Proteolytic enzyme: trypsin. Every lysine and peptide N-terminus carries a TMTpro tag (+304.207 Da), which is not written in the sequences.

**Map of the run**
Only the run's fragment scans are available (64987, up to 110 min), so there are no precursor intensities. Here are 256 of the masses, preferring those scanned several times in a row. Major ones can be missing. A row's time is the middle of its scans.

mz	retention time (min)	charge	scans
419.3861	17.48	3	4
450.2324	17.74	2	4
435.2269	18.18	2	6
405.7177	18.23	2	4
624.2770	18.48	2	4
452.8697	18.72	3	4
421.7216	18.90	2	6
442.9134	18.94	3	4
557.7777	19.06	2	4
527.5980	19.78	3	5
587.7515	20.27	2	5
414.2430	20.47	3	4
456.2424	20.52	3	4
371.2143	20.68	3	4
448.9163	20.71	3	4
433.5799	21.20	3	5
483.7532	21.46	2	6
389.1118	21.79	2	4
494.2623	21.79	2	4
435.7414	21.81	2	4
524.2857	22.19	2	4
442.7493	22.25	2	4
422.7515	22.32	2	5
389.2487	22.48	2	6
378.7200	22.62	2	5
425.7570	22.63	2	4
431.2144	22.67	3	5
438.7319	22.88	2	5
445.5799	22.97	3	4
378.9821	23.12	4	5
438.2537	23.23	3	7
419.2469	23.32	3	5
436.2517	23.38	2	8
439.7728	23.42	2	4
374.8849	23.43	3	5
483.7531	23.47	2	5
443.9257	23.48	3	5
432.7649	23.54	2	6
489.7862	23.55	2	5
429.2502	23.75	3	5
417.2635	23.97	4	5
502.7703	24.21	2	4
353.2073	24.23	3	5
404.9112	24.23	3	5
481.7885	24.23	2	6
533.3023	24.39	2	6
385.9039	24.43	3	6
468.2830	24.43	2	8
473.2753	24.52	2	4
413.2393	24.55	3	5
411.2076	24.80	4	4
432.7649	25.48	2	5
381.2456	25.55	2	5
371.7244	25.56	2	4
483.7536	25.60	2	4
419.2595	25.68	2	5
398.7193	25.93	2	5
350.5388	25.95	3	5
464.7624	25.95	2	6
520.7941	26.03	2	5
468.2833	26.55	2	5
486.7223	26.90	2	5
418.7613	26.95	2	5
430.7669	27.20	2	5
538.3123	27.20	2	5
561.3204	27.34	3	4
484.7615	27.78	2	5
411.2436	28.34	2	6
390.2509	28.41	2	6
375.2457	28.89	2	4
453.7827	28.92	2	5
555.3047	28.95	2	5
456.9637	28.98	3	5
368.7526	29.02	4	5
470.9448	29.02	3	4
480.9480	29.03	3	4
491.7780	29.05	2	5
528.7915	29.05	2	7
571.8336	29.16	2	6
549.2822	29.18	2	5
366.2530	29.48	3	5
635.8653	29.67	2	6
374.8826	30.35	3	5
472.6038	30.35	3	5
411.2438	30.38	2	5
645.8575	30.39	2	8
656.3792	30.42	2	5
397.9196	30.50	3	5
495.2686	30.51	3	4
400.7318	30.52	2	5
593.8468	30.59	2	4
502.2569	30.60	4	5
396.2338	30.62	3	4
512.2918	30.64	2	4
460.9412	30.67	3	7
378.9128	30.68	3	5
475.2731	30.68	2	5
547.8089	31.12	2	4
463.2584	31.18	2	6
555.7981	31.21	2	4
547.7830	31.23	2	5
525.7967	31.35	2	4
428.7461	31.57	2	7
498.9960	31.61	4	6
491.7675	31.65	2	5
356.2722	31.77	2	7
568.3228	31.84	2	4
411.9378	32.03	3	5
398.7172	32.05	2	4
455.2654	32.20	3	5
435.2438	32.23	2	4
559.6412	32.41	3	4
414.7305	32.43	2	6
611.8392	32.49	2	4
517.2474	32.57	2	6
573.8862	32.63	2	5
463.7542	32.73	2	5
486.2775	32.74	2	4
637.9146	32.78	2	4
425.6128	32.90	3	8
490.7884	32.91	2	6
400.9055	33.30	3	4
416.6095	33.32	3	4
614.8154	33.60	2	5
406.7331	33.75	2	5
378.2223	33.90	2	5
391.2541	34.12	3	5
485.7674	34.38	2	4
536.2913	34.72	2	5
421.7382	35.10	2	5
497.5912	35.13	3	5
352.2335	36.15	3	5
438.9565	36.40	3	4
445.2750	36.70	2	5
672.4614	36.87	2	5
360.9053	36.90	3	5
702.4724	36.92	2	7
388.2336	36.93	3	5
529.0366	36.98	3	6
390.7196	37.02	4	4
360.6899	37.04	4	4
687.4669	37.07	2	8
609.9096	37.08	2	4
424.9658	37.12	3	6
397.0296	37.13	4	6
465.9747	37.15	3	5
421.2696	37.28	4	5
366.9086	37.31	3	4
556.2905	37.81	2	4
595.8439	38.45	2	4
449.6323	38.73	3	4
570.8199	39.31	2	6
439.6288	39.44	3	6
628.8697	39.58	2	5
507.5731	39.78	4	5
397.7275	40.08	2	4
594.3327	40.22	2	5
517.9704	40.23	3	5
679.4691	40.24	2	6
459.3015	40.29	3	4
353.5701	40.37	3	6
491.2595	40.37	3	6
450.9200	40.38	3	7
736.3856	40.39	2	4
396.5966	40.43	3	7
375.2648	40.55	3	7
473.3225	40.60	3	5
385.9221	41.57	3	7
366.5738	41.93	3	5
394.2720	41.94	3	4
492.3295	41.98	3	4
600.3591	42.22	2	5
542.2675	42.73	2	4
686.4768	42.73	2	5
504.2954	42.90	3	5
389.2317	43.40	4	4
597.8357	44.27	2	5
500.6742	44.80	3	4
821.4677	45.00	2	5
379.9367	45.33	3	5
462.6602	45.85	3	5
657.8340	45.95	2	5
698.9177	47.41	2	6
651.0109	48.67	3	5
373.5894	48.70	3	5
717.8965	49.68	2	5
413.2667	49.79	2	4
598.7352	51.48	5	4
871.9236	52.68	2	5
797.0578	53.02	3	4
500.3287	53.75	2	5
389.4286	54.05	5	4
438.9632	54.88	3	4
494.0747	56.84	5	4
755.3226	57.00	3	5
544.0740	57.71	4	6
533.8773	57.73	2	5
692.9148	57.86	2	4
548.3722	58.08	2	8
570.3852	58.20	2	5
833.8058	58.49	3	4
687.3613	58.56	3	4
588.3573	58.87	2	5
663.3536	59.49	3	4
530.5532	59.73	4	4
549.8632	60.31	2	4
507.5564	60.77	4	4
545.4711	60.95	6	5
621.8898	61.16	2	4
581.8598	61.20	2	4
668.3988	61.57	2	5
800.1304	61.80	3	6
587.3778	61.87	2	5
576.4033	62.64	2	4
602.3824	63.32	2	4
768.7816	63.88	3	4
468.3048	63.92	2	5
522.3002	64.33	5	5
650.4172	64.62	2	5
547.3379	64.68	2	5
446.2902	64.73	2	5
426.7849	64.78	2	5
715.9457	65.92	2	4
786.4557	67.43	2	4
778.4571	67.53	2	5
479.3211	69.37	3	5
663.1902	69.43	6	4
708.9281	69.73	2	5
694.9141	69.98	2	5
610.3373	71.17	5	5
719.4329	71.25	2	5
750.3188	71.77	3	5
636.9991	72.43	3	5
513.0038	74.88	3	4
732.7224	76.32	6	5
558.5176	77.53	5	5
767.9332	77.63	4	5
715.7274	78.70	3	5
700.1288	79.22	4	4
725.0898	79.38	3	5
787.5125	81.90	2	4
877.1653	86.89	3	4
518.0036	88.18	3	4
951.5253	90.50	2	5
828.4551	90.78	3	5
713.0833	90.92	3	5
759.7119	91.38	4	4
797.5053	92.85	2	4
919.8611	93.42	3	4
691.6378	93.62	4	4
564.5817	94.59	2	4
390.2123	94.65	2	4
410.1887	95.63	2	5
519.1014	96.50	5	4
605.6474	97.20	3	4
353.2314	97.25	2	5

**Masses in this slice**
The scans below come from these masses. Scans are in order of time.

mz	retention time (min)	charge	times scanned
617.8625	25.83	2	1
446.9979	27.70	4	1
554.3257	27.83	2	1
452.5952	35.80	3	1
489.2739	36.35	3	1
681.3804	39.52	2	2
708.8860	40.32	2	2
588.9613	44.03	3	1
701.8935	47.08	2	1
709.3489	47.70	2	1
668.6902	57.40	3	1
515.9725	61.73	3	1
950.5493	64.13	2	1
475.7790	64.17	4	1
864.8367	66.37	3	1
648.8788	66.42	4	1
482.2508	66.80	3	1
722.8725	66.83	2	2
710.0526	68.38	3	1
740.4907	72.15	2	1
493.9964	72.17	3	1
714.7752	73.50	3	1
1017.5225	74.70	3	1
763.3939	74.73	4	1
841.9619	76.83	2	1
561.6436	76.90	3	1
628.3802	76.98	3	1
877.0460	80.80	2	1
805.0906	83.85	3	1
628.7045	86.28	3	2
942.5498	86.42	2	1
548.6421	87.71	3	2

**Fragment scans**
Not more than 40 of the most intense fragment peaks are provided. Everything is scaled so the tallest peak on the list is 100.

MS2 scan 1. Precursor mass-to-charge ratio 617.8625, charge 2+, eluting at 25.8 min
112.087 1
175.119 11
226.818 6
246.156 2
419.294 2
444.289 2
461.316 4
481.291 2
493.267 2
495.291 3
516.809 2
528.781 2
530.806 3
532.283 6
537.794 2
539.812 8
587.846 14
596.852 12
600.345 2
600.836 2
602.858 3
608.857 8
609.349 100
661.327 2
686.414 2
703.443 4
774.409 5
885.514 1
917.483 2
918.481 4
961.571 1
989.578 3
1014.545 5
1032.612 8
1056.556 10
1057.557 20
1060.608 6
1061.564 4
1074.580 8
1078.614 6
Top hit: RIEQASAR
Estimated confidence: high
Explained peaks:
| m/z | ion |
|---|---|
| 112.087 | R-NH3 immonium |
| 175.119 | y1 |
| 246.156 | y2 |
| 461.316 | b1 |
| 495.291 | b6²⁺ |
| 530.806 | b7²⁺ |
| 532.283 | y5 |
| 608.857 | precursor-H2O²⁺ |
| 609.349 | precursor-NH3²⁺ |
| 661.327 | y6 |
| 686.414 | b3-NH3 |
| 703.443 | b3 |
| 774.409 | y7 |
| 885.514 | b5-NH3 |
| 961.571 | a6 |
| 989.578 | b6 |
| 1032.612 | a7 |
| 1060.608 | b7 |

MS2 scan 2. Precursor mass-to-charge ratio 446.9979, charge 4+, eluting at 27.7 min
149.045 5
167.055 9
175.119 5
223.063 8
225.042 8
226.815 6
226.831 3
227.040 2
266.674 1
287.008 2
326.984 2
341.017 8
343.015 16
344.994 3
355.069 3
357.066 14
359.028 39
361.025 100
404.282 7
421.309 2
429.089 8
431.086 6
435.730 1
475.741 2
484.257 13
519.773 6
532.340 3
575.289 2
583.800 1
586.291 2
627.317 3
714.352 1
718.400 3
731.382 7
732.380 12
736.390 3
Top hit: VQSQAPQRPQGER
Estimated confidence: fairly high
Explained peaks:
| m/z | ion |
|---|---|
| 175.119 | y1 |
| 404.282 | b1 |
| 435.730 | y7²⁺ |
| 475.741 | y8-NH3²⁺ |
| 484.257 | y8²⁺ |
| 519.773 | y9²⁺ |
| 532.340 | b2 |
| 575.289 | y10-NH3²⁺ |
| 583.800 | y10²⁺ |
| 586.291 | y5 |
| 627.317 | y11²⁺ |

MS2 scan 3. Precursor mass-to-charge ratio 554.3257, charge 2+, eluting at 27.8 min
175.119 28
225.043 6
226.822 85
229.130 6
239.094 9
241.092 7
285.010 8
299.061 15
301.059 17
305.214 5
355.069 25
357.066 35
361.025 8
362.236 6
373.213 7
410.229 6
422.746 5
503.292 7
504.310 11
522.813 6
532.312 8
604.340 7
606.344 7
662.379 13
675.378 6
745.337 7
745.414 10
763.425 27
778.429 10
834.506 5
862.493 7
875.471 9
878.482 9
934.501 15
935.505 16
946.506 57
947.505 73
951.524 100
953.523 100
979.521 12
Top hit: GAATGTVAR
Estimated confidence: high
Explained peaks:
| m/z | ion |
|---|---|
| 175.119 | y1 |
| 229.130 | y2-NH3 |
| 305.214 | whole tag |
| 362.236 | b1 |
| 503.292 | y5 |
| 504.310 | b3 |
| 604.340 | y6 |
| 662.379 | b5 |
| 675.378 | y7 |
| 745.414 | b6-H2O |
| 763.425 | b6 |
| 862.493 | b7 |

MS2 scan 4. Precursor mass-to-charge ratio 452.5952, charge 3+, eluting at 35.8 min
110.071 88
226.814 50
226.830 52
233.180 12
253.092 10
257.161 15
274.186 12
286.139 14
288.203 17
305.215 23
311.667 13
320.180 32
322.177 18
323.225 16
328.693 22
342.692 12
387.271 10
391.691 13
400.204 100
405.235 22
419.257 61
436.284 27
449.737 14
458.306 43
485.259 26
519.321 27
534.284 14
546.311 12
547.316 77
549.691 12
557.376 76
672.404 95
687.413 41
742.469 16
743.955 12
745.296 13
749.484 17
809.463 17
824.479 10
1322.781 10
Top hit: NQHDVAIVR
Estimated confidence: high
Explained peaks:
| m/z | ion |
|---|---|
| 110.071 | H immonium |
| 253.092 | HD internal |
| 257.161 | y2-NH3 |
| 274.186 | y2 |
| 286.139 | DVA internal |
| 305.215 | whole tag |
| 342.692 | b3²⁺ |
| 387.271 | y3 |
| 391.691 | b4-NH3²⁺ |
| 400.204 | b4²⁺ |
| 405.235 | y7²⁺ |
| 419.257 | b1 |
| 449.737 | b5²⁺ |
| 458.306 | y4 |
| 485.259 | b6²⁺ |
| 519.321 | a2 |
| 547.316 | b2 |
| 557.376 | y5 |
| 672.404 | y6 |
| 809.463 | y7 |

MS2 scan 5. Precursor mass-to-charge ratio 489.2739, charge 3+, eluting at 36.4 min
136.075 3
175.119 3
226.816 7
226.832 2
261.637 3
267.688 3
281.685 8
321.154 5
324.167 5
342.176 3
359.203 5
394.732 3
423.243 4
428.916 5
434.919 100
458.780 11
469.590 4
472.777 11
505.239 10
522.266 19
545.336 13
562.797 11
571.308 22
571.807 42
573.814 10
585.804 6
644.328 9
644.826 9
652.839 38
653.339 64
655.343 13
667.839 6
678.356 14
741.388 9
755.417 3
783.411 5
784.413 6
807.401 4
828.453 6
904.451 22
Top hit: TRPEGVPSRY
Estimated confidence: high
Explained peaks:
| m/z | ion |
|---|---|
| 136.075 | Y immonium |
| 261.637 | y4²⁺ |
| 281.685 | b2²⁺ |
| 321.154 | y2-NH3 |
| 394.732 | b4²⁺ |
| 423.243 | b5²⁺ |
| 472.777 | b6²⁺ |
| 505.239 | y4-NH3 |
| 522.266 | y4 |
| 545.336 | b2-NH3 |
| 678.356 | y6 |
| 807.401 | y7 |
| 828.453 | b5-NH3 |
| 904.451 | y8 |

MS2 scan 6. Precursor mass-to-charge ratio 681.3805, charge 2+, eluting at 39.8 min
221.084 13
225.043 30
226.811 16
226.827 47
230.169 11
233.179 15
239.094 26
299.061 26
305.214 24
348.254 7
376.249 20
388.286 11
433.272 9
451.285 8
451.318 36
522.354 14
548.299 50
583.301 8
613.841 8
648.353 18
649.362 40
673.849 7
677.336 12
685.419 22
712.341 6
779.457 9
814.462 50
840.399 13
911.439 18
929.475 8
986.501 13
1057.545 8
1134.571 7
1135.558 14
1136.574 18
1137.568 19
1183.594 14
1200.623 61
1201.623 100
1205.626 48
Top hit: AGN[+0.9840]EYAK
Estimated confidence: high
Explained peaks:
| m/z | ion |
|---|---|
| 305.214 | whole tag |
| 348.254 | a1 |
| 376.249 | b1 |
| 433.272 | b2 |
| 451.318 | y1 |
| 522.354 | y2 |
| 548.299 | b3 |
| 677.336 | b4 |
| 685.419 | y3 |
| 814.462 | y4 |
| 840.399 | b5 |
| 911.439 | b6 |
| 929.475 | y5 |
| 986.501 | y6 |

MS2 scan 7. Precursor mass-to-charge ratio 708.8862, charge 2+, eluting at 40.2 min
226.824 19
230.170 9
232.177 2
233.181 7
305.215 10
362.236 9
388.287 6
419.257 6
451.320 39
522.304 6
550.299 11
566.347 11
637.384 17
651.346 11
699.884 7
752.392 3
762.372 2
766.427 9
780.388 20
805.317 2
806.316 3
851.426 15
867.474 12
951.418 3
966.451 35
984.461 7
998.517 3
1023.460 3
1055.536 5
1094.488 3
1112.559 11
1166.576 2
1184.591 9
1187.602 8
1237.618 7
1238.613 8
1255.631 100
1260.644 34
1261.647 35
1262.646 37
Top hit: GGMTEADK
Estimated confidence: high
Explained peaks:
| m/z | ion |
|---|---|
| 305.215 | whole tag |
| 362.236 | b1 |
| 419.257 | b2 |
| 451.320 | y1 |
| 522.304 | a3 |
| 550.299 | b3 |
| 566.347 | y2 |
| 637.384 | y3 |
| 651.346 | b4 |
| 699.884 | precursor-H2O²⁺ |
| 752.392 | a5 |
| 762.372 | b5-H2O |
| 766.427 | y4 |
| 780.388 | b5 |
| 851.426 | b6 |
| 867.474 | y5 |
| 966.451 | b7 |
| 998.517 | y6 |
| 1055.536 | y7 |

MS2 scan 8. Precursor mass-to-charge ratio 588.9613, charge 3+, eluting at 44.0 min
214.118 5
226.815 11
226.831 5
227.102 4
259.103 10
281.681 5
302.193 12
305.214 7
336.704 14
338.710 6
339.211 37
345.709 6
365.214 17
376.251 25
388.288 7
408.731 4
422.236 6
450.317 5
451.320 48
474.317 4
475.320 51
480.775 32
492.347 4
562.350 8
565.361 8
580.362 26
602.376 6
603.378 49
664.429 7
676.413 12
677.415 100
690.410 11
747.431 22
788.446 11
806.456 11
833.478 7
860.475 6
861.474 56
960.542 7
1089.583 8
Top hit: MYDENNQDK
Estimated confidence: very low
Explained peaks:
| m/z | ion |
|---|---|
| 305.214 | whole tag |
| 451.320 | y1 |
Another precursor seems to contribute: AVQSGNVEPEK (3+), giving b2 475.320, y2 580.362, b3 603.378, y3 677.415, b4 690.410, b5 747.431, y4 806.456, b6 861.474, b7 960.542, b8 1089.583

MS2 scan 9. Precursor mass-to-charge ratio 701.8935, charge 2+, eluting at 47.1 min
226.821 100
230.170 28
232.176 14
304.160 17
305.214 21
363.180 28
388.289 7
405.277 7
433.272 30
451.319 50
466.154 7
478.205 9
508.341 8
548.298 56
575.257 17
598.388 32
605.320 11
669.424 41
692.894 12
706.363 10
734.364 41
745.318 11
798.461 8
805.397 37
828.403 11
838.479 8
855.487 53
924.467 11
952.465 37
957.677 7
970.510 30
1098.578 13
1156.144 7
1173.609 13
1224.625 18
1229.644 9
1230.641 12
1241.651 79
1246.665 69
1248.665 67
Top hit: QDGEAFK
Estimated confidence: high
Explained peaks:
| m/z | ion |
|---|---|
| 305.214 | whole tag |
| 405.277 | a1 |
| 433.272 | b1 |
| 451.319 | y1 |
| 548.298 | b2 |
| 598.388 | y2 |
| 605.320 | b3 |
| 669.424 | y3 |
| 692.894 | precursor-H2O²⁺ |
| 706.363 | a4 |
| 734.364 | b4 |
| 798.461 | y4 |
| 805.397 | b5 |
| 855.487 | y5 |
| 924.467 | a6 |
| 952.465 | b6 |
| 970.510 | y6 |

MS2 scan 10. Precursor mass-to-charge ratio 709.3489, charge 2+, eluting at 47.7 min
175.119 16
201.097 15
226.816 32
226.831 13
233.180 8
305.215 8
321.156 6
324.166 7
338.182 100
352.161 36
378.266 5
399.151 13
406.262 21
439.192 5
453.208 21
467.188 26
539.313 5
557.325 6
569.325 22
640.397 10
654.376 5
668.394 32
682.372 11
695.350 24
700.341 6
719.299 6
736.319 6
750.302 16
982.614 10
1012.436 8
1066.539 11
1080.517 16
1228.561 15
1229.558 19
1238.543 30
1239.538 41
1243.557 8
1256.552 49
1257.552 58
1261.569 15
Top hit: unknown

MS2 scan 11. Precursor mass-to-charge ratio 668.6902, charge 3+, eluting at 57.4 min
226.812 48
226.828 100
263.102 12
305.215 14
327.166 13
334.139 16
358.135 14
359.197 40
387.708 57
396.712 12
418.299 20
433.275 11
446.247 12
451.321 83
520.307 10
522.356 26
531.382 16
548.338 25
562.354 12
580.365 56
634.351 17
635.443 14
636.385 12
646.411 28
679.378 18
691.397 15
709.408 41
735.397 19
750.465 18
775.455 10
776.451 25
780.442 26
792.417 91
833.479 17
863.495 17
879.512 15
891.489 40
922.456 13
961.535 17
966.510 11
Top hit: GASNTGVFDAAEEK
Estimated confidence: high
Explained peaks:
| m/z | ion |
|---|---|
| 263.102 | FD internal |
| 305.215 | whole tag |
| 334.139 | FDA internal |
| 433.275 | b2 |
| 451.321 | y1 |
| 520.307 | b3 |
| 562.354 | y2-H2O |
| 580.365 | y2 |
| 634.351 | b4 |
| 691.397 | y3-H2O |
| 709.408 | y3 |
| 735.397 | b5 |
| 780.442 | y4 |
| 792.417 | b6 |
| 833.479 | y5-H2O |
| 863.495 | a7 |
| 891.489 | b7 |
| 966.510 | y6 |

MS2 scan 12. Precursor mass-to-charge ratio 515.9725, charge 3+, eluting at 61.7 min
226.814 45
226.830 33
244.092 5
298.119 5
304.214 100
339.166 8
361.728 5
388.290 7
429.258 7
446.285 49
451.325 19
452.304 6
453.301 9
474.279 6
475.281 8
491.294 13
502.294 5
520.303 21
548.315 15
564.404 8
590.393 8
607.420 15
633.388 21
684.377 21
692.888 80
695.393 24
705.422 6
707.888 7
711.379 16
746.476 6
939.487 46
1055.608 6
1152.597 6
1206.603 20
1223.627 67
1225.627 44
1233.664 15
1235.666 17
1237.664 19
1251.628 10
Top hit: WGYLDKR
Estimated confidence: high
Explained peaks:
| m/z | ion |
|---|---|
| 304.214 | y2²⁺ |
| 361.728 | y3²⁺ |
| 491.294 | b1 |
| 548.315 | b2 |
| 590.393 | y2-NH3 |
| 607.420 | y2 |
| 705.422 | y3-NH3 |
| 711.379 | b3 |
| 939.487 | b5 |
| 1055.608 | y6 |

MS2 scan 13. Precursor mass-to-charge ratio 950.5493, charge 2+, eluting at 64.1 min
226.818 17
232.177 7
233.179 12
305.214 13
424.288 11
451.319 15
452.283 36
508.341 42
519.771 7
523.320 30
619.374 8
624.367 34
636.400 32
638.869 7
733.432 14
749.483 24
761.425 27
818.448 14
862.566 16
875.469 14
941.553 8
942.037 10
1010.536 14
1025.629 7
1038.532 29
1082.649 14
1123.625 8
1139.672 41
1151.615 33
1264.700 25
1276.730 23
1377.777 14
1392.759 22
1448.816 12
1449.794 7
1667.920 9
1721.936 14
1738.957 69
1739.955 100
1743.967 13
Top hit: FATHGGYLLQGK
Estimated confidence: high
Explained peaks:
| m/z | ion |
|---|---|
| 305.214 | whole tag |
| 424.288 | a1 |
| 451.319 | y1 |
| 452.283 | b1 |
| 508.341 | y2 |
| 519.771 | b7²⁺ |
| 523.320 | b2 |
| 619.374 | y3-NH3 |
| 624.367 | b3 |
| 636.400 | y3 |
| 638.869 | y9²⁺ |
| 733.432 | a4 |
| 749.483 | y4 |
| 761.425 | b4 |
| 818.448 | b5 |
| 862.566 | y5 |
| 875.469 | b6 |
| 941.553 | precursor-H2O²⁺ |
| 942.037 | precursor-NH3²⁺ |
| 1010.536 | a7 |
| 1025.629 | y6 |
| 1038.532 | b7 |
| 1082.649 | y7 |
| 1123.625 | a8 |
| 1139.672 | y8 |
| 1151.615 | b8 |
| 1264.700 | b9 |
| 1276.730 | y9 |
| 1377.777 | y10 |
| 1392.759 | b10 |
| 1448.816 | y11 |

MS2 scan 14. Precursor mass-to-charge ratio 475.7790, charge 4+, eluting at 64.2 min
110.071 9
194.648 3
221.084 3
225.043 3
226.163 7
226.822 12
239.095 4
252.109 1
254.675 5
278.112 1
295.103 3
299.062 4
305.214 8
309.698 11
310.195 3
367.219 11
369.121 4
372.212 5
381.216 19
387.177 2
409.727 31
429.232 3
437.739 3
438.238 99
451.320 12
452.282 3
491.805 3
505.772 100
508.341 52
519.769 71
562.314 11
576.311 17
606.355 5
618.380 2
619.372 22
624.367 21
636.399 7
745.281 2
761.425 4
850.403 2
Same neutral mass as scan 13, at another charge and at about the same time. Shared peaks include that scan's b1, b3, b4, b7²⁺, y1, y2 and y3.
Top hit: FATHGGYLLQGK
Estimated confidence: high
Explained peaks:
| m/z | ion |
|---|---|
| 110.071 | H immonium |
| 226.163 | y1²⁺ |
| 252.109 | HGG internal |
| 254.675 | y2²⁺ |
| 278.112 | GGY internal |
| 305.214 | whole tag |
| 372.212 | b4-H2O²⁺ |
| 381.216 | b4²⁺ |
| 409.727 | b5²⁺ |
| 429.232 | b6-H2O²⁺ |
| 438.238 | b6²⁺ |
| 451.320 | y1 |
| 452.282 | b1 |
| 508.341 | y2 |
| 519.769 | b7²⁺ |
| 576.311 | b8²⁺ |
| 606.355 | b3-H2O |
| 619.372 | y3-NH3 |
| 624.367 | b3 |
| 636.399 | y3 |
| 761.425 | b4 |

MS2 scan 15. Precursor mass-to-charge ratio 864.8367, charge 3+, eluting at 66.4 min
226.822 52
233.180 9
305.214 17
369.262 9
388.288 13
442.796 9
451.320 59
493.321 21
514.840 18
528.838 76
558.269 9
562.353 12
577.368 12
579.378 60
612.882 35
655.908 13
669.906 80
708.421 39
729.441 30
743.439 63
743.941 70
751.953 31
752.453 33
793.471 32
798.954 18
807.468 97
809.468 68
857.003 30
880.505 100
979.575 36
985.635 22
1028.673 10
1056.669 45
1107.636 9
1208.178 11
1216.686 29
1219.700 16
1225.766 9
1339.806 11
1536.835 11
Top hit: KFTAPANFQVATEQK
Estimated confidence: high
Explained peaks:
| m/z | ion |
|---|---|
| 305.214 | whole tag |
| 369.262 | b1²⁺ |
| 442.796 | b2²⁺ |
| 451.320 | y1 |
| 493.321 | b3²⁺ |
| 528.838 | b4²⁺ |
| 558.269 | PANFQ internal |
| 562.353 | y2-NH3 |
| 577.368 | b5²⁺ |
| 579.378 | y2 |
| 612.882 | b6²⁺ |
| 669.906 | b7²⁺ |
| 708.421 | y3 |
| 743.439 | b8²⁺ |
| 743.941 | b8²⁺ M+1 |
| 798.954 | b9-NH3²⁺ |
| 807.468 | b9²⁺ |
| 809.468 | y4 |
| 857.003 | b10²⁺ |
| 880.505 | y5 |
| 979.575 | y6 |
| 985.635 | b3 |
| 1028.673 | a4 |
| 1056.669 | b4 |
| 1107.636 | y7 |
| 1536.835 | y11 |

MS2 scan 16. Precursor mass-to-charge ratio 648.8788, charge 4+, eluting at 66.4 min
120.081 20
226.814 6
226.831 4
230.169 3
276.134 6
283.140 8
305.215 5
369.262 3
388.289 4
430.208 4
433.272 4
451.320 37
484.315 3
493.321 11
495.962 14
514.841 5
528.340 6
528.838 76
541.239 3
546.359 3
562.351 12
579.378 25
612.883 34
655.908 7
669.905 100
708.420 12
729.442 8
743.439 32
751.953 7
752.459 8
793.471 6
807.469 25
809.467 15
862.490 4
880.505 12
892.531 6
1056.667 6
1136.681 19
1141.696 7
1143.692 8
The same neutral mass as scan 15, in a different charge state and at about the same time. Recurring here: scan 15's b7²⁺, b8²⁺, b9²⁺, y1, y2, y3, y4 and y5.
Top hit: KFTAPANFQVATEQK
Estimated confidence: high
Explained peaks:
| m/z | ion |
|---|---|
| 120.081 | F immonium |
| 276.134 | FQ internal |
| 283.140 | PAN internal |
| 305.215 | whole tag |
| 369.262 | b1²⁺ |
| 430.208 | PANF internal |
| 451.320 | y1 |
| 484.315 | b3-H2O²⁺ |
| 493.321 | b3²⁺ |
| 528.838 | b4²⁺ |
| 562.351 | y2-NH3 |
| 579.378 | y2 |
| 612.883 | b6²⁺ |
| 669.905 | b7²⁺ |
| 708.420 | y3 |
| 743.439 | b8²⁺ |
| 807.469 | b9²⁺ |
| 809.467 | y4 |
| 862.490 | y5-H2O |
| 880.505 | y5 |
| 1056.667 | b4 |

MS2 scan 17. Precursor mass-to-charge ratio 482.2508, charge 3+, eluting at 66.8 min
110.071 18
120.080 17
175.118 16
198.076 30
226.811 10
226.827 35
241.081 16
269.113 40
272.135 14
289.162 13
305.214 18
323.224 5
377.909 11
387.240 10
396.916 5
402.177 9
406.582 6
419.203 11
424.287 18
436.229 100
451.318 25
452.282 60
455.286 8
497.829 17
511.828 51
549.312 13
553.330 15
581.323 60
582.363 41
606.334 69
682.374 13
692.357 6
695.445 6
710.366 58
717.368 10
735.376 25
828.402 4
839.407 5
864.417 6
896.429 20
Top hit: FEEEGIFNR
Estimated confidence: high
Explained peaks:
| m/z | ion |
|---|---|
| 120.080 | F immonium |
| 175.118 | y1 |
| 272.135 | y2-NH3 |
| 289.162 | y2 |
| 305.214 | whole tag |
| 419.203 | y3-NH3 |
| 424.287 | a1 |
| 436.229 | y3 |
| 452.282 | b1 |
| 549.312 | y4 |
| 553.330 | a2 |
| 581.323 | b2 |
| 606.334 | y5 |
| 682.374 | a3 |
| 692.357 | b3-H2O |
| 710.366 | b3 |
| 717.368 | y6-H2O |
| 735.376 | y6 |
| 839.407 | b4 |
| 864.417 | y7 |
| 896.429 | b5 |

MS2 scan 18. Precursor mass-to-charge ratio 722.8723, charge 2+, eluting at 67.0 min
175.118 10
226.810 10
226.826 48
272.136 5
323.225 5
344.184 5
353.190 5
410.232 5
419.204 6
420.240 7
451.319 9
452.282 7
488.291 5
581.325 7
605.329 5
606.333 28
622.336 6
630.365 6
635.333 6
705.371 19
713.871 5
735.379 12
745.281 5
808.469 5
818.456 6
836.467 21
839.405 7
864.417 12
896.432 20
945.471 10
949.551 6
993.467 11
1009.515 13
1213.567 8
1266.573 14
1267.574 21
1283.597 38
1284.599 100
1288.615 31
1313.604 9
Same neutral mass as scan 17, in a different charge state and at about the same time. The peaks in common include that scan's b1, b2, b4, b5, y1, y5, y6 and y7.
Top hit: FEEEGIFNR
Estimated confidence: high
Explained peaks:
| m/z | ion |
|---|---|
| 175.118 | y1 |
| 272.136 | y2-NH3 |
| 419.204 | y3-NH3 |
| 452.282 | b1 |
| 581.325 | b2 |
| 606.333 | y5 |
| 713.871 | precursor-H2O²⁺ |
| 735.379 | y6 |
| 839.405 | b4 |
| 864.417 | y7 |
| 896.432 | b5 |
| 993.467 | y8 |
| 1009.515 | b6 |

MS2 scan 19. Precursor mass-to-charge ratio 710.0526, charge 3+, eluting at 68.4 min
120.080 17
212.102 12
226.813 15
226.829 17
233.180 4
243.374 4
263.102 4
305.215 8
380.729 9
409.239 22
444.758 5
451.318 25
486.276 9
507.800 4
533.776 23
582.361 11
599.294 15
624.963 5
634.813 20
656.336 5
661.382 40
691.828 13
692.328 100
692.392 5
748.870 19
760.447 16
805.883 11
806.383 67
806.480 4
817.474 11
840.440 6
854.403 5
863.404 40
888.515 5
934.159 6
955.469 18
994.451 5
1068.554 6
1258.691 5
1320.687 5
Top hit: GALDVGATAIN[+0.9840]EEMK
Estimated confidence: high
Explained peaks:
| m/z | ion |
|---|---|
| 305.215 | whole tag |
| 451.318 | y1 |
| 582.361 | y2 |
| 656.336 | y9²⁺ |
| 661.382 | b4 |
| 760.447 | b5 |
| 817.474 | b6 |
| 840.440 | y4 |
| 888.515 | b7 |
| 955.469 | y5 |
| 1068.554 | y6 |

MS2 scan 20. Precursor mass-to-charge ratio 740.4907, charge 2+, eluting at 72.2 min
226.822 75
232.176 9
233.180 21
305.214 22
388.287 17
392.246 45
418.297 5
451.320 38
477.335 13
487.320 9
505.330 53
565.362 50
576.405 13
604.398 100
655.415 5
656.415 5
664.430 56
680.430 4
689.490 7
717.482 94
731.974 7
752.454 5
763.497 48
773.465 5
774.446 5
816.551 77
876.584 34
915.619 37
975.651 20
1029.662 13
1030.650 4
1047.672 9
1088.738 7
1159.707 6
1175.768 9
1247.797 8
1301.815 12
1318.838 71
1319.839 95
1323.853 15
Top hit: SLVIVVNK
Estimated confidence: high
Explained peaks:
| m/z | ion |
|---|---|
| 305.214 | whole tag |
| 392.246 | b1 |
| 451.320 | y1 |
| 477.335 | a2 |
| 487.320 | b2-H2O |
| 505.330 | b2 |
| 565.362 | y2 |
| 576.405 | a3 |
| 604.398 | b3 |
| 664.430 | y3 |
| 689.490 | a4 |
| 717.482 | b4 |
| 731.974 | precursor-NH3²⁺ |
| 763.497 | y4 |
| 816.551 | b5 |
| 876.584 | y5 |
| 915.619 | b6 |
| 975.651 | y6 |
| 1029.662 | b7 |
| 1088.738 | y7 |

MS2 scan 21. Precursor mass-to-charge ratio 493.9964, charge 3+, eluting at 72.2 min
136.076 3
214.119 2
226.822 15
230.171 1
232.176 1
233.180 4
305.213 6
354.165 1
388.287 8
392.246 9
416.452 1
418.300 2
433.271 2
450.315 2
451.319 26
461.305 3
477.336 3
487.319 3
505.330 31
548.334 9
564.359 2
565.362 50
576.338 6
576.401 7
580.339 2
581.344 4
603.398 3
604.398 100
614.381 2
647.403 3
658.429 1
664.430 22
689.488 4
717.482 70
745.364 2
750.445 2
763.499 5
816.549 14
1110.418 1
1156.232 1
The same neutral mass as scan 20, at another charge and at about the same time. Shared peaks include that scan's b2, b3, b4, b5, y1, y2, y3 and y4.
Top hit: SLVIVVNK
Estimated confidence: high
Explained peaks:
| m/z | ion |
|---|---|
| 214.119 | VN internal |
| 305.213 | whole tag |
| 392.246 | b1 |
| 451.319 | y1 |
| 477.336 | a2 |
| 487.319 | b2-H2O |
| 505.330 | b2 |
| 548.334 | y2-NH3 |
| 565.362 | y2 |
| 576.401 | a3 |
| 604.398 | b3 |
| 647.403 | y3-NH3 |
| 664.430 | y3 |
| 689.488 | a4 |
| 717.482 | b4 |
| 763.499 | y4 |
| 816.549 | b5 |

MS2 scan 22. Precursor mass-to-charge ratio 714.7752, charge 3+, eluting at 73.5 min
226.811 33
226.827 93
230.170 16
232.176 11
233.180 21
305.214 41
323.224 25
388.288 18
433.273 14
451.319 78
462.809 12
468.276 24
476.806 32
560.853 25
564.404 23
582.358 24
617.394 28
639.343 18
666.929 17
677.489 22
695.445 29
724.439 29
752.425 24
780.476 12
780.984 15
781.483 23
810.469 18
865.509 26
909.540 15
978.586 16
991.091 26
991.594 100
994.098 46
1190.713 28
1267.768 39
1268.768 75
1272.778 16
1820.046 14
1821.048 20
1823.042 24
Top hit: QSKPALVDLMK
Estimated confidence: high
Explained peaks:
| m/z | ion |
|---|---|
| 305.214 | whole tag |
| 433.273 | b1 |
| 451.319 | y1 |
| 476.806 | b3²⁺ |
| 560.853 | b5²⁺ |
| 582.358 | y2 |
| 617.394 | b6²⁺ |
| 666.929 | b7²⁺ |
| 695.445 | y3 |
| 724.439 | b8²⁺ |
| 780.984 | b9²⁺ |
| 781.483 | b9²⁺ M+1 |
| 810.469 | y4 |
| 909.540 | y5 |
| 1190.713 | y8 |
Another precursor seems to contribute: YGNILLK (2+), giving y2 564.404, b3 639.343, y3 677.489, b4 752.425, b5 865.509

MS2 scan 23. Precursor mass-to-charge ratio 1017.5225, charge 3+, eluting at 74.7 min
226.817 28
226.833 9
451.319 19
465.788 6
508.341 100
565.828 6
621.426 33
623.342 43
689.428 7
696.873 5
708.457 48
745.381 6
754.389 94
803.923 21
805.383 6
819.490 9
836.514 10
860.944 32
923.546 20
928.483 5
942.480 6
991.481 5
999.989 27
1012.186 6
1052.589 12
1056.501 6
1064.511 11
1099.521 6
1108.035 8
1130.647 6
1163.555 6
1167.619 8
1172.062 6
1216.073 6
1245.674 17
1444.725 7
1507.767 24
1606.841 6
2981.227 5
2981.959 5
Top hit: LRDQLAEDFDVNYDESQSIGK
Estimated confidence: high
Explained peaks:
| m/z | ion |
|---|---|
| 451.319 | y1 |
| 465.788 | b5²⁺ |
| 508.341 | y2 |
| 565.828 | b7²⁺ |
| 621.426 | y3 |
| 623.342 | b8²⁺ |
| 689.428 | b3 |
| 696.873 | b9²⁺ |
| 708.457 | y4 |
| 745.381 | b10-H2O²⁺ |
| 754.389 | b10²⁺ |
| 803.923 | b11²⁺ |
| 819.490 | y5-NH3 |
| 836.514 | y5 |
| 860.944 | b12²⁺ |
| 923.546 | y6 |
| 942.480 | b13²⁺ |
| 991.481 | b14-NH3²⁺ |
| 999.989 | b14²⁺ |
| 1052.589 | y7 |
| 1064.511 | b15²⁺ |
| 1099.521 | b16-NH3²⁺ |
| 1108.035 | b16²⁺ |
| 1130.647 | b7 |
| 1167.619 | y8 |
| 1172.062 | b17²⁺ |
| 1245.674 | b8 |
| 1444.725 | y10 |
| 1507.767 | b10 |
| 1606.841 | b11 |

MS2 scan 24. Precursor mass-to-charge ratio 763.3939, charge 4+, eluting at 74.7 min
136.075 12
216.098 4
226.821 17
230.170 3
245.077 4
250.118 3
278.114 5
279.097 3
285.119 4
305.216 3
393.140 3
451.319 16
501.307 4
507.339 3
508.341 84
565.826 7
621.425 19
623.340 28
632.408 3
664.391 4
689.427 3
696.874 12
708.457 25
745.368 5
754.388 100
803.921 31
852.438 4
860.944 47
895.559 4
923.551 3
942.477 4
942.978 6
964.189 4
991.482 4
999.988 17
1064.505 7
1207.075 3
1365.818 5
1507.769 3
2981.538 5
The same neutral mass as scan 23, in a different charge state and at about the same time. Recurring here: that scan's b13²⁺, b14²⁺, b15²⁺, y1, y2, y3, y4 and y6.
Top hit: LRDQLAEDFDVNYDESQSIGK
Estimated confidence: high
Explained peaks:
| m/z | ion |
|---|---|
| 136.075 | Y immonium |
| 216.098 | SQ internal |
| 245.077 | ED internal |
| 250.118 | NY-CO internal |
| 278.114 | NY internal |
| 279.097 | YD internal |
| 305.216 | whole tag |
| 393.140 | NYD internal |
| 451.319 | y1 |
| 501.307 | b6²⁺ |
| 508.341 | y2 |
| 565.826 | b7²⁺ |
| 621.425 | y3 |
| 623.340 | b8²⁺ |
| 689.427 | b3 |
| 696.874 | b9²⁺ |
| 708.457 | y4 |
| 754.388 | b10²⁺ |
| 803.921 | b11²⁺ |
| 852.438 | b12-NH3²⁺ |
| 860.944 | b12²⁺ |
| 923.551 | y6 |
| 942.477 | b13²⁺ |
| 942.978 | b13²⁺ M+1 |
| 991.482 | b14-NH3²⁺ |
| 999.988 | b14²⁺ |
| 1064.505 | b15²⁺ |
| 1507.769 | b10 |

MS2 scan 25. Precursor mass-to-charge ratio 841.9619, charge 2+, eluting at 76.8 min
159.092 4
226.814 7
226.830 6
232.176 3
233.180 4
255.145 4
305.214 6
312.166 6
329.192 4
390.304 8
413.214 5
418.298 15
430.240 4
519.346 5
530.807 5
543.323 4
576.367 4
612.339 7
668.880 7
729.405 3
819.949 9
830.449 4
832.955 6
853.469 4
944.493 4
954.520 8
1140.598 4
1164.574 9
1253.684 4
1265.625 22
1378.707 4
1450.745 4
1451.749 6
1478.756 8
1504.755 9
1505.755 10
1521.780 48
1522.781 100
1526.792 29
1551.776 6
Top hit: LTGYNTWLTGPR
Estimated confidence: high
Explained peaks:
| m/z | ion |
|---|---|
| 159.092 | W immonium |
| 255.145 | y2-NH3 |
| 305.214 | whole tag |
| 312.166 | y3-NH3 |
| 329.192 | y3 |
| 390.304 | a1 |
| 413.214 | y4-NH3 |
| 418.298 | b1 |
| 430.240 | y4 |
| 519.346 | b2 |
| 543.323 | y5 |
| 576.367 | b3 |
| 729.405 | y6 |
| 830.449 | y7 |
| 832.955 | precursor-H2O²⁺ |
| 853.469 | b5 |
| 944.493 | y8 |
| 954.520 | b6 |
| 1140.598 | b7 |
| 1164.574 | y10 |
| 1253.684 | b8 |
| 1265.625 | y11 |

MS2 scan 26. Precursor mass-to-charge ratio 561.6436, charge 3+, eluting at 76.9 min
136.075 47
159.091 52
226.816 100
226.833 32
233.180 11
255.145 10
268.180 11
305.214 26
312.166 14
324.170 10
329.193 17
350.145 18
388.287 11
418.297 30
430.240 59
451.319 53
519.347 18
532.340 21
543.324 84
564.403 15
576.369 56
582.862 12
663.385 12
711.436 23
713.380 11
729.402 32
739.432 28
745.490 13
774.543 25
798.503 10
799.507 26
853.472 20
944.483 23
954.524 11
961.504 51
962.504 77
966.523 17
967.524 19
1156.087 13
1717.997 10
The same neutral mass as scan 25, in a different charge state and at about the same time. The peaks in common include scan 25's b2, b3, b5, b6, y3, y4, y5 and y6.
Top hit: LTGYNTWLTGPR
Estimated confidence: high
Explained peaks:
| m/z | ion |
|---|---|
| 136.075 | Y immonium |
| 159.091 | W immonium |
| 255.145 | y2-NH3 |
| 305.214 | whole tag |
| 312.166 | y3-NH3 |
| 329.193 | y3 |
| 418.297 | b1 |
| 430.240 | y4 |
| 519.347 | b2 |
| 543.324 | y5 |
| 576.369 | b3 |
| 711.436 | a4 |
| 729.402 | y6 |
| 739.432 | b4 |
| 853.472 | b5 |
| 954.524 | b6 |

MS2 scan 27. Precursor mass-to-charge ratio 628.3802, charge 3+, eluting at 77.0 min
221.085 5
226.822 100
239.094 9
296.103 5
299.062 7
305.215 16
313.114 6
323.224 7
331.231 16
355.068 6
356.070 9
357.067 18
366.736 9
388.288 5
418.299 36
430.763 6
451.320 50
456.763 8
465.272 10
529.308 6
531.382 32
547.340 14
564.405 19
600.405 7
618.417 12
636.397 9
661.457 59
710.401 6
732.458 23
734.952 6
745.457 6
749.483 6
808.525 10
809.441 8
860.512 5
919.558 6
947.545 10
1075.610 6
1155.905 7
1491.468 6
Top hit: LLSNQSQFPLK
Estimated confidence: high
Explained peaks:
| m/z | ion |
|---|---|
| 305.215 | whole tag |
| 331.231 | y3²⁺ |
| 418.299 | b1 |
| 451.320 | y1 |
| 531.382 | b2 |
| 564.405 | y2 |
| 600.405 | b3-H2O |
| 618.417 | b3 |
| 661.457 | y3 |
| 732.458 | b4 |
| 808.525 | y4 |
| 860.512 | b5 |
| 919.558 | y5-NH3 |
| 947.545 | b6 |
| 1075.610 | b7 |

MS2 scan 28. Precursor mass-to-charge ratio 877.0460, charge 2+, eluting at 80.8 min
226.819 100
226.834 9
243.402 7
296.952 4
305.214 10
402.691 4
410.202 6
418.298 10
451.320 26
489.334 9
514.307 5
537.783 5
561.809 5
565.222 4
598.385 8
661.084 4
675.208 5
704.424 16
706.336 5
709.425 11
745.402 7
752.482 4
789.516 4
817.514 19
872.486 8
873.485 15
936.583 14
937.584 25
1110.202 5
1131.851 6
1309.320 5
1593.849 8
Top hit: IASQIPIQFK
Estimated confidence: low
Alternatives: IASQIPLQFK [low]
Explained peaks (top candidate):
| m/z | ion |
|---|---|
| 305.214 | whole tag |
| 418.298 | b1 |
| 451.320 | y1 |
| 489.334 | b2 |
| 598.385 | y2 |
| 704.424 | b4 |
| 709.425 | y3-NH3 |
| 789.516 | a5 |
| 817.514 | b5 |
| 936.583 | y5 |

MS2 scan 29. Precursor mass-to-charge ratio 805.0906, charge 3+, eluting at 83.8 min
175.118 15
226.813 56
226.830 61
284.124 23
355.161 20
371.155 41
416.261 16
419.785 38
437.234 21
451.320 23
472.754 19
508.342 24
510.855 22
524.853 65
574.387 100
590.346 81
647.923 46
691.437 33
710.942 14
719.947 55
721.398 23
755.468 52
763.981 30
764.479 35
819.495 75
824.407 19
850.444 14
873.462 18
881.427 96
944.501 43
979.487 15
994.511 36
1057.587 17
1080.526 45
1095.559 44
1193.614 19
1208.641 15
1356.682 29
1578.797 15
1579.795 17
Top hit: DVAPGEAIYITEEGQLFTR
Estimated confidence: high
Explained peaks:
| m/z | ion |
|---|---|
| 175.118 | y1 |
| 284.124 | PGE internal |
| 355.161 | APGE internal |
| 590.346 | b3 |
| 721.398 | y6 |
| 850.444 | y7 |
| 873.462 | b6 |
| 944.501 | b7 |
| 979.487 | y8 |
| 1057.587 | b8 |
| 1080.526 | y9 |
| 1193.614 | y10 |
| 1356.682 | y11 |
Another precursor seems to contribute: TKPIVFSGAQPSGELTIGNYMGALR (4+), giving y4 416.261, y7 824.407, y8 881.427, y9 994.511, y10 1095.559, y11 1208.641, y15 1578.797

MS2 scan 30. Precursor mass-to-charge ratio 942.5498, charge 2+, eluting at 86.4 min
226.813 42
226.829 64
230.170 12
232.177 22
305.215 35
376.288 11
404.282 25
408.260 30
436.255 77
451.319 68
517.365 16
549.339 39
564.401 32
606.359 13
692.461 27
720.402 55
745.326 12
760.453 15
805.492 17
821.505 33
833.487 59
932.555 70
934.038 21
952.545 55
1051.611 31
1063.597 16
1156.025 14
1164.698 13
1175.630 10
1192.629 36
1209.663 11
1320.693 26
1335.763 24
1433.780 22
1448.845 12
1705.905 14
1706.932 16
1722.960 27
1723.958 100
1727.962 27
Top hit: MIGNLVMEQLK
Estimated confidence: high
Explained peaks:
| m/z | ion |
|---|---|
| 305.215 | whole tag |
| 408.260 | a1 |
| 436.255 | b1 |
| 451.319 | y1 |
| 549.339 | b2 |
| 564.401 | y2 |
| 606.359 | b3 |
| 692.461 | y3 |
| 720.402 | b4 |
| 805.492 | a5 |
| 821.505 | y4 |
| 833.487 | b5 |
| 932.555 | b6 |
| 934.038 | precursor-NH3²⁺ |
| 952.545 | y5 |
| 1051.611 | y6 |
| 1063.597 | b7 |
| 1164.698 | y7 |
| 1192.629 | b8 |
| 1320.693 | b9 |
| 1335.763 | y9 |
| 1433.780 | b10 |
| 1448.845 | y10 |

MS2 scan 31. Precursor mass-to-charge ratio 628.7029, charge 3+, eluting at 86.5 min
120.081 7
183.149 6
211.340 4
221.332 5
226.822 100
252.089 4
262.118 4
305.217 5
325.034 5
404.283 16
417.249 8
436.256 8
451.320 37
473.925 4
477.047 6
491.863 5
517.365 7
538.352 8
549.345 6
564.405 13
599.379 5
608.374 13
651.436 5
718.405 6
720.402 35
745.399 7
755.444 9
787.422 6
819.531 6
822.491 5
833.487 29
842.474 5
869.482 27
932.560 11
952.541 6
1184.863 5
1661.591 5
The same neutral mass as scan 30, in a different charge state and at about the same time. The peaks in common include scan 30's b1, b2, b4, b5, b6, y1, y2 and y5.
Top hit: MIGNLVMEQLK
Estimated confidence: high
Explained peaks:
| m/z | ion |
|---|---|
| 305.217 | whole tag |
| 436.256 | b1 |
| 451.320 | y1 |
| 549.345 | b2 |
| 564.405 | y2 |
| 720.402 | b4 |
| 833.487 | b5 |
| 932.560 | b6 |
| 952.541 | y5 |

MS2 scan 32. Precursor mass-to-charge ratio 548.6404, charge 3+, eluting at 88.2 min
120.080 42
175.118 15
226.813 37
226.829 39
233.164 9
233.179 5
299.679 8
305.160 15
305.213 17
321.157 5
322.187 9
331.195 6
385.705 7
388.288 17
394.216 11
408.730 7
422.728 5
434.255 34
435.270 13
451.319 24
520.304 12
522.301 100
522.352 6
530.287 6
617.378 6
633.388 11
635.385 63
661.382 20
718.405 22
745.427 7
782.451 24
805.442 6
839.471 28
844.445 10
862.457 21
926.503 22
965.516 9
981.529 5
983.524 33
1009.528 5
Top hit: ENLGSGFISLFR
Estimated confidence: high
Explained peaks:
| m/z | ion |
|---|---|
| 120.080 | F immonium |
| 175.118 | y1 |
| 305.160 | y2-NH3 |
| 305.213 | whole tag |
| 322.187 | y2 |
| 434.255 | b1 |
| 435.270 | y3 |
| 520.304 | a2 |
| 522.301 | y4 |
| 530.287 | b2-H2O |
| 617.378 | y5-H2O |
| 633.388 | a3 |
| 635.385 | y5 |
| 661.382 | b3 |
| 718.405 | b4 |
| 782.451 | y6 |
| 805.442 | b5 |
| 839.471 | y7 |
| 844.445 | b6-H2O |
| 862.457 | b6 |
| 926.503 | y8 |
| 965.516 | y9-H2O |
| 981.529 | a7 |
| 983.524 | y9 |
| 1009.528 | b7 |

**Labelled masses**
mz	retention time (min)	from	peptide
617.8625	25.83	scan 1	RIEQASAR
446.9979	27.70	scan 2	VQSQAPQRPQGER
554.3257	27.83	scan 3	GAATGTVAR
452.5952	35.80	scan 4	NQHDVAIVR
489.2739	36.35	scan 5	TRPEGVPSRY
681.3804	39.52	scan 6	AGN[+0.9840]EYAK
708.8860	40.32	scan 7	GGMTEADK
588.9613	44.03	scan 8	MYDENNQDK (only a guess)
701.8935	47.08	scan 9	QDGEAFK
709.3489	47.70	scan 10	unknown
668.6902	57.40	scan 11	GASNTGVFDAAEEK
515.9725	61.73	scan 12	WGYLDKR
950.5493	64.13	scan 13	FATHGGYLLQGK
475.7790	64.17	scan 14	FATHGGYLLQGK
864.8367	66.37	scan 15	KFTAPANFQVATEQK
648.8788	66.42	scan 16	KFTAPANFQVATEQK
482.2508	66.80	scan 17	FEEEGIFNR
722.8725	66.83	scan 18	FEEEGIFNR
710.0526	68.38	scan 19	GALDVGATAIN[+0.9840]EEMK
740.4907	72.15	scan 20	SLVIVVNK
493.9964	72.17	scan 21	SLVIVVNK
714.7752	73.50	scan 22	QSKPALVDLMK
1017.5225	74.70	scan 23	LRDQLAEDFDVNYDESQSIGK
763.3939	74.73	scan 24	LRDQLAEDFDVNYDESQSIGK
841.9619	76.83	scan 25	LTGYNTWLTGPR
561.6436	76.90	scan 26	LTGYNTWLTGPR
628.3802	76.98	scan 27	LLSNQSQFPLK
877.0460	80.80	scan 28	IASQIPIQFK (I or L uncertain)
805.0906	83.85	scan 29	DVAPGEAIYITEEGQLFTR
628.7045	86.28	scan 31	MIGNLVMEQLK
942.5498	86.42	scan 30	MIGNLVMEQLK
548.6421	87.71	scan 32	ENLGSGFISLFR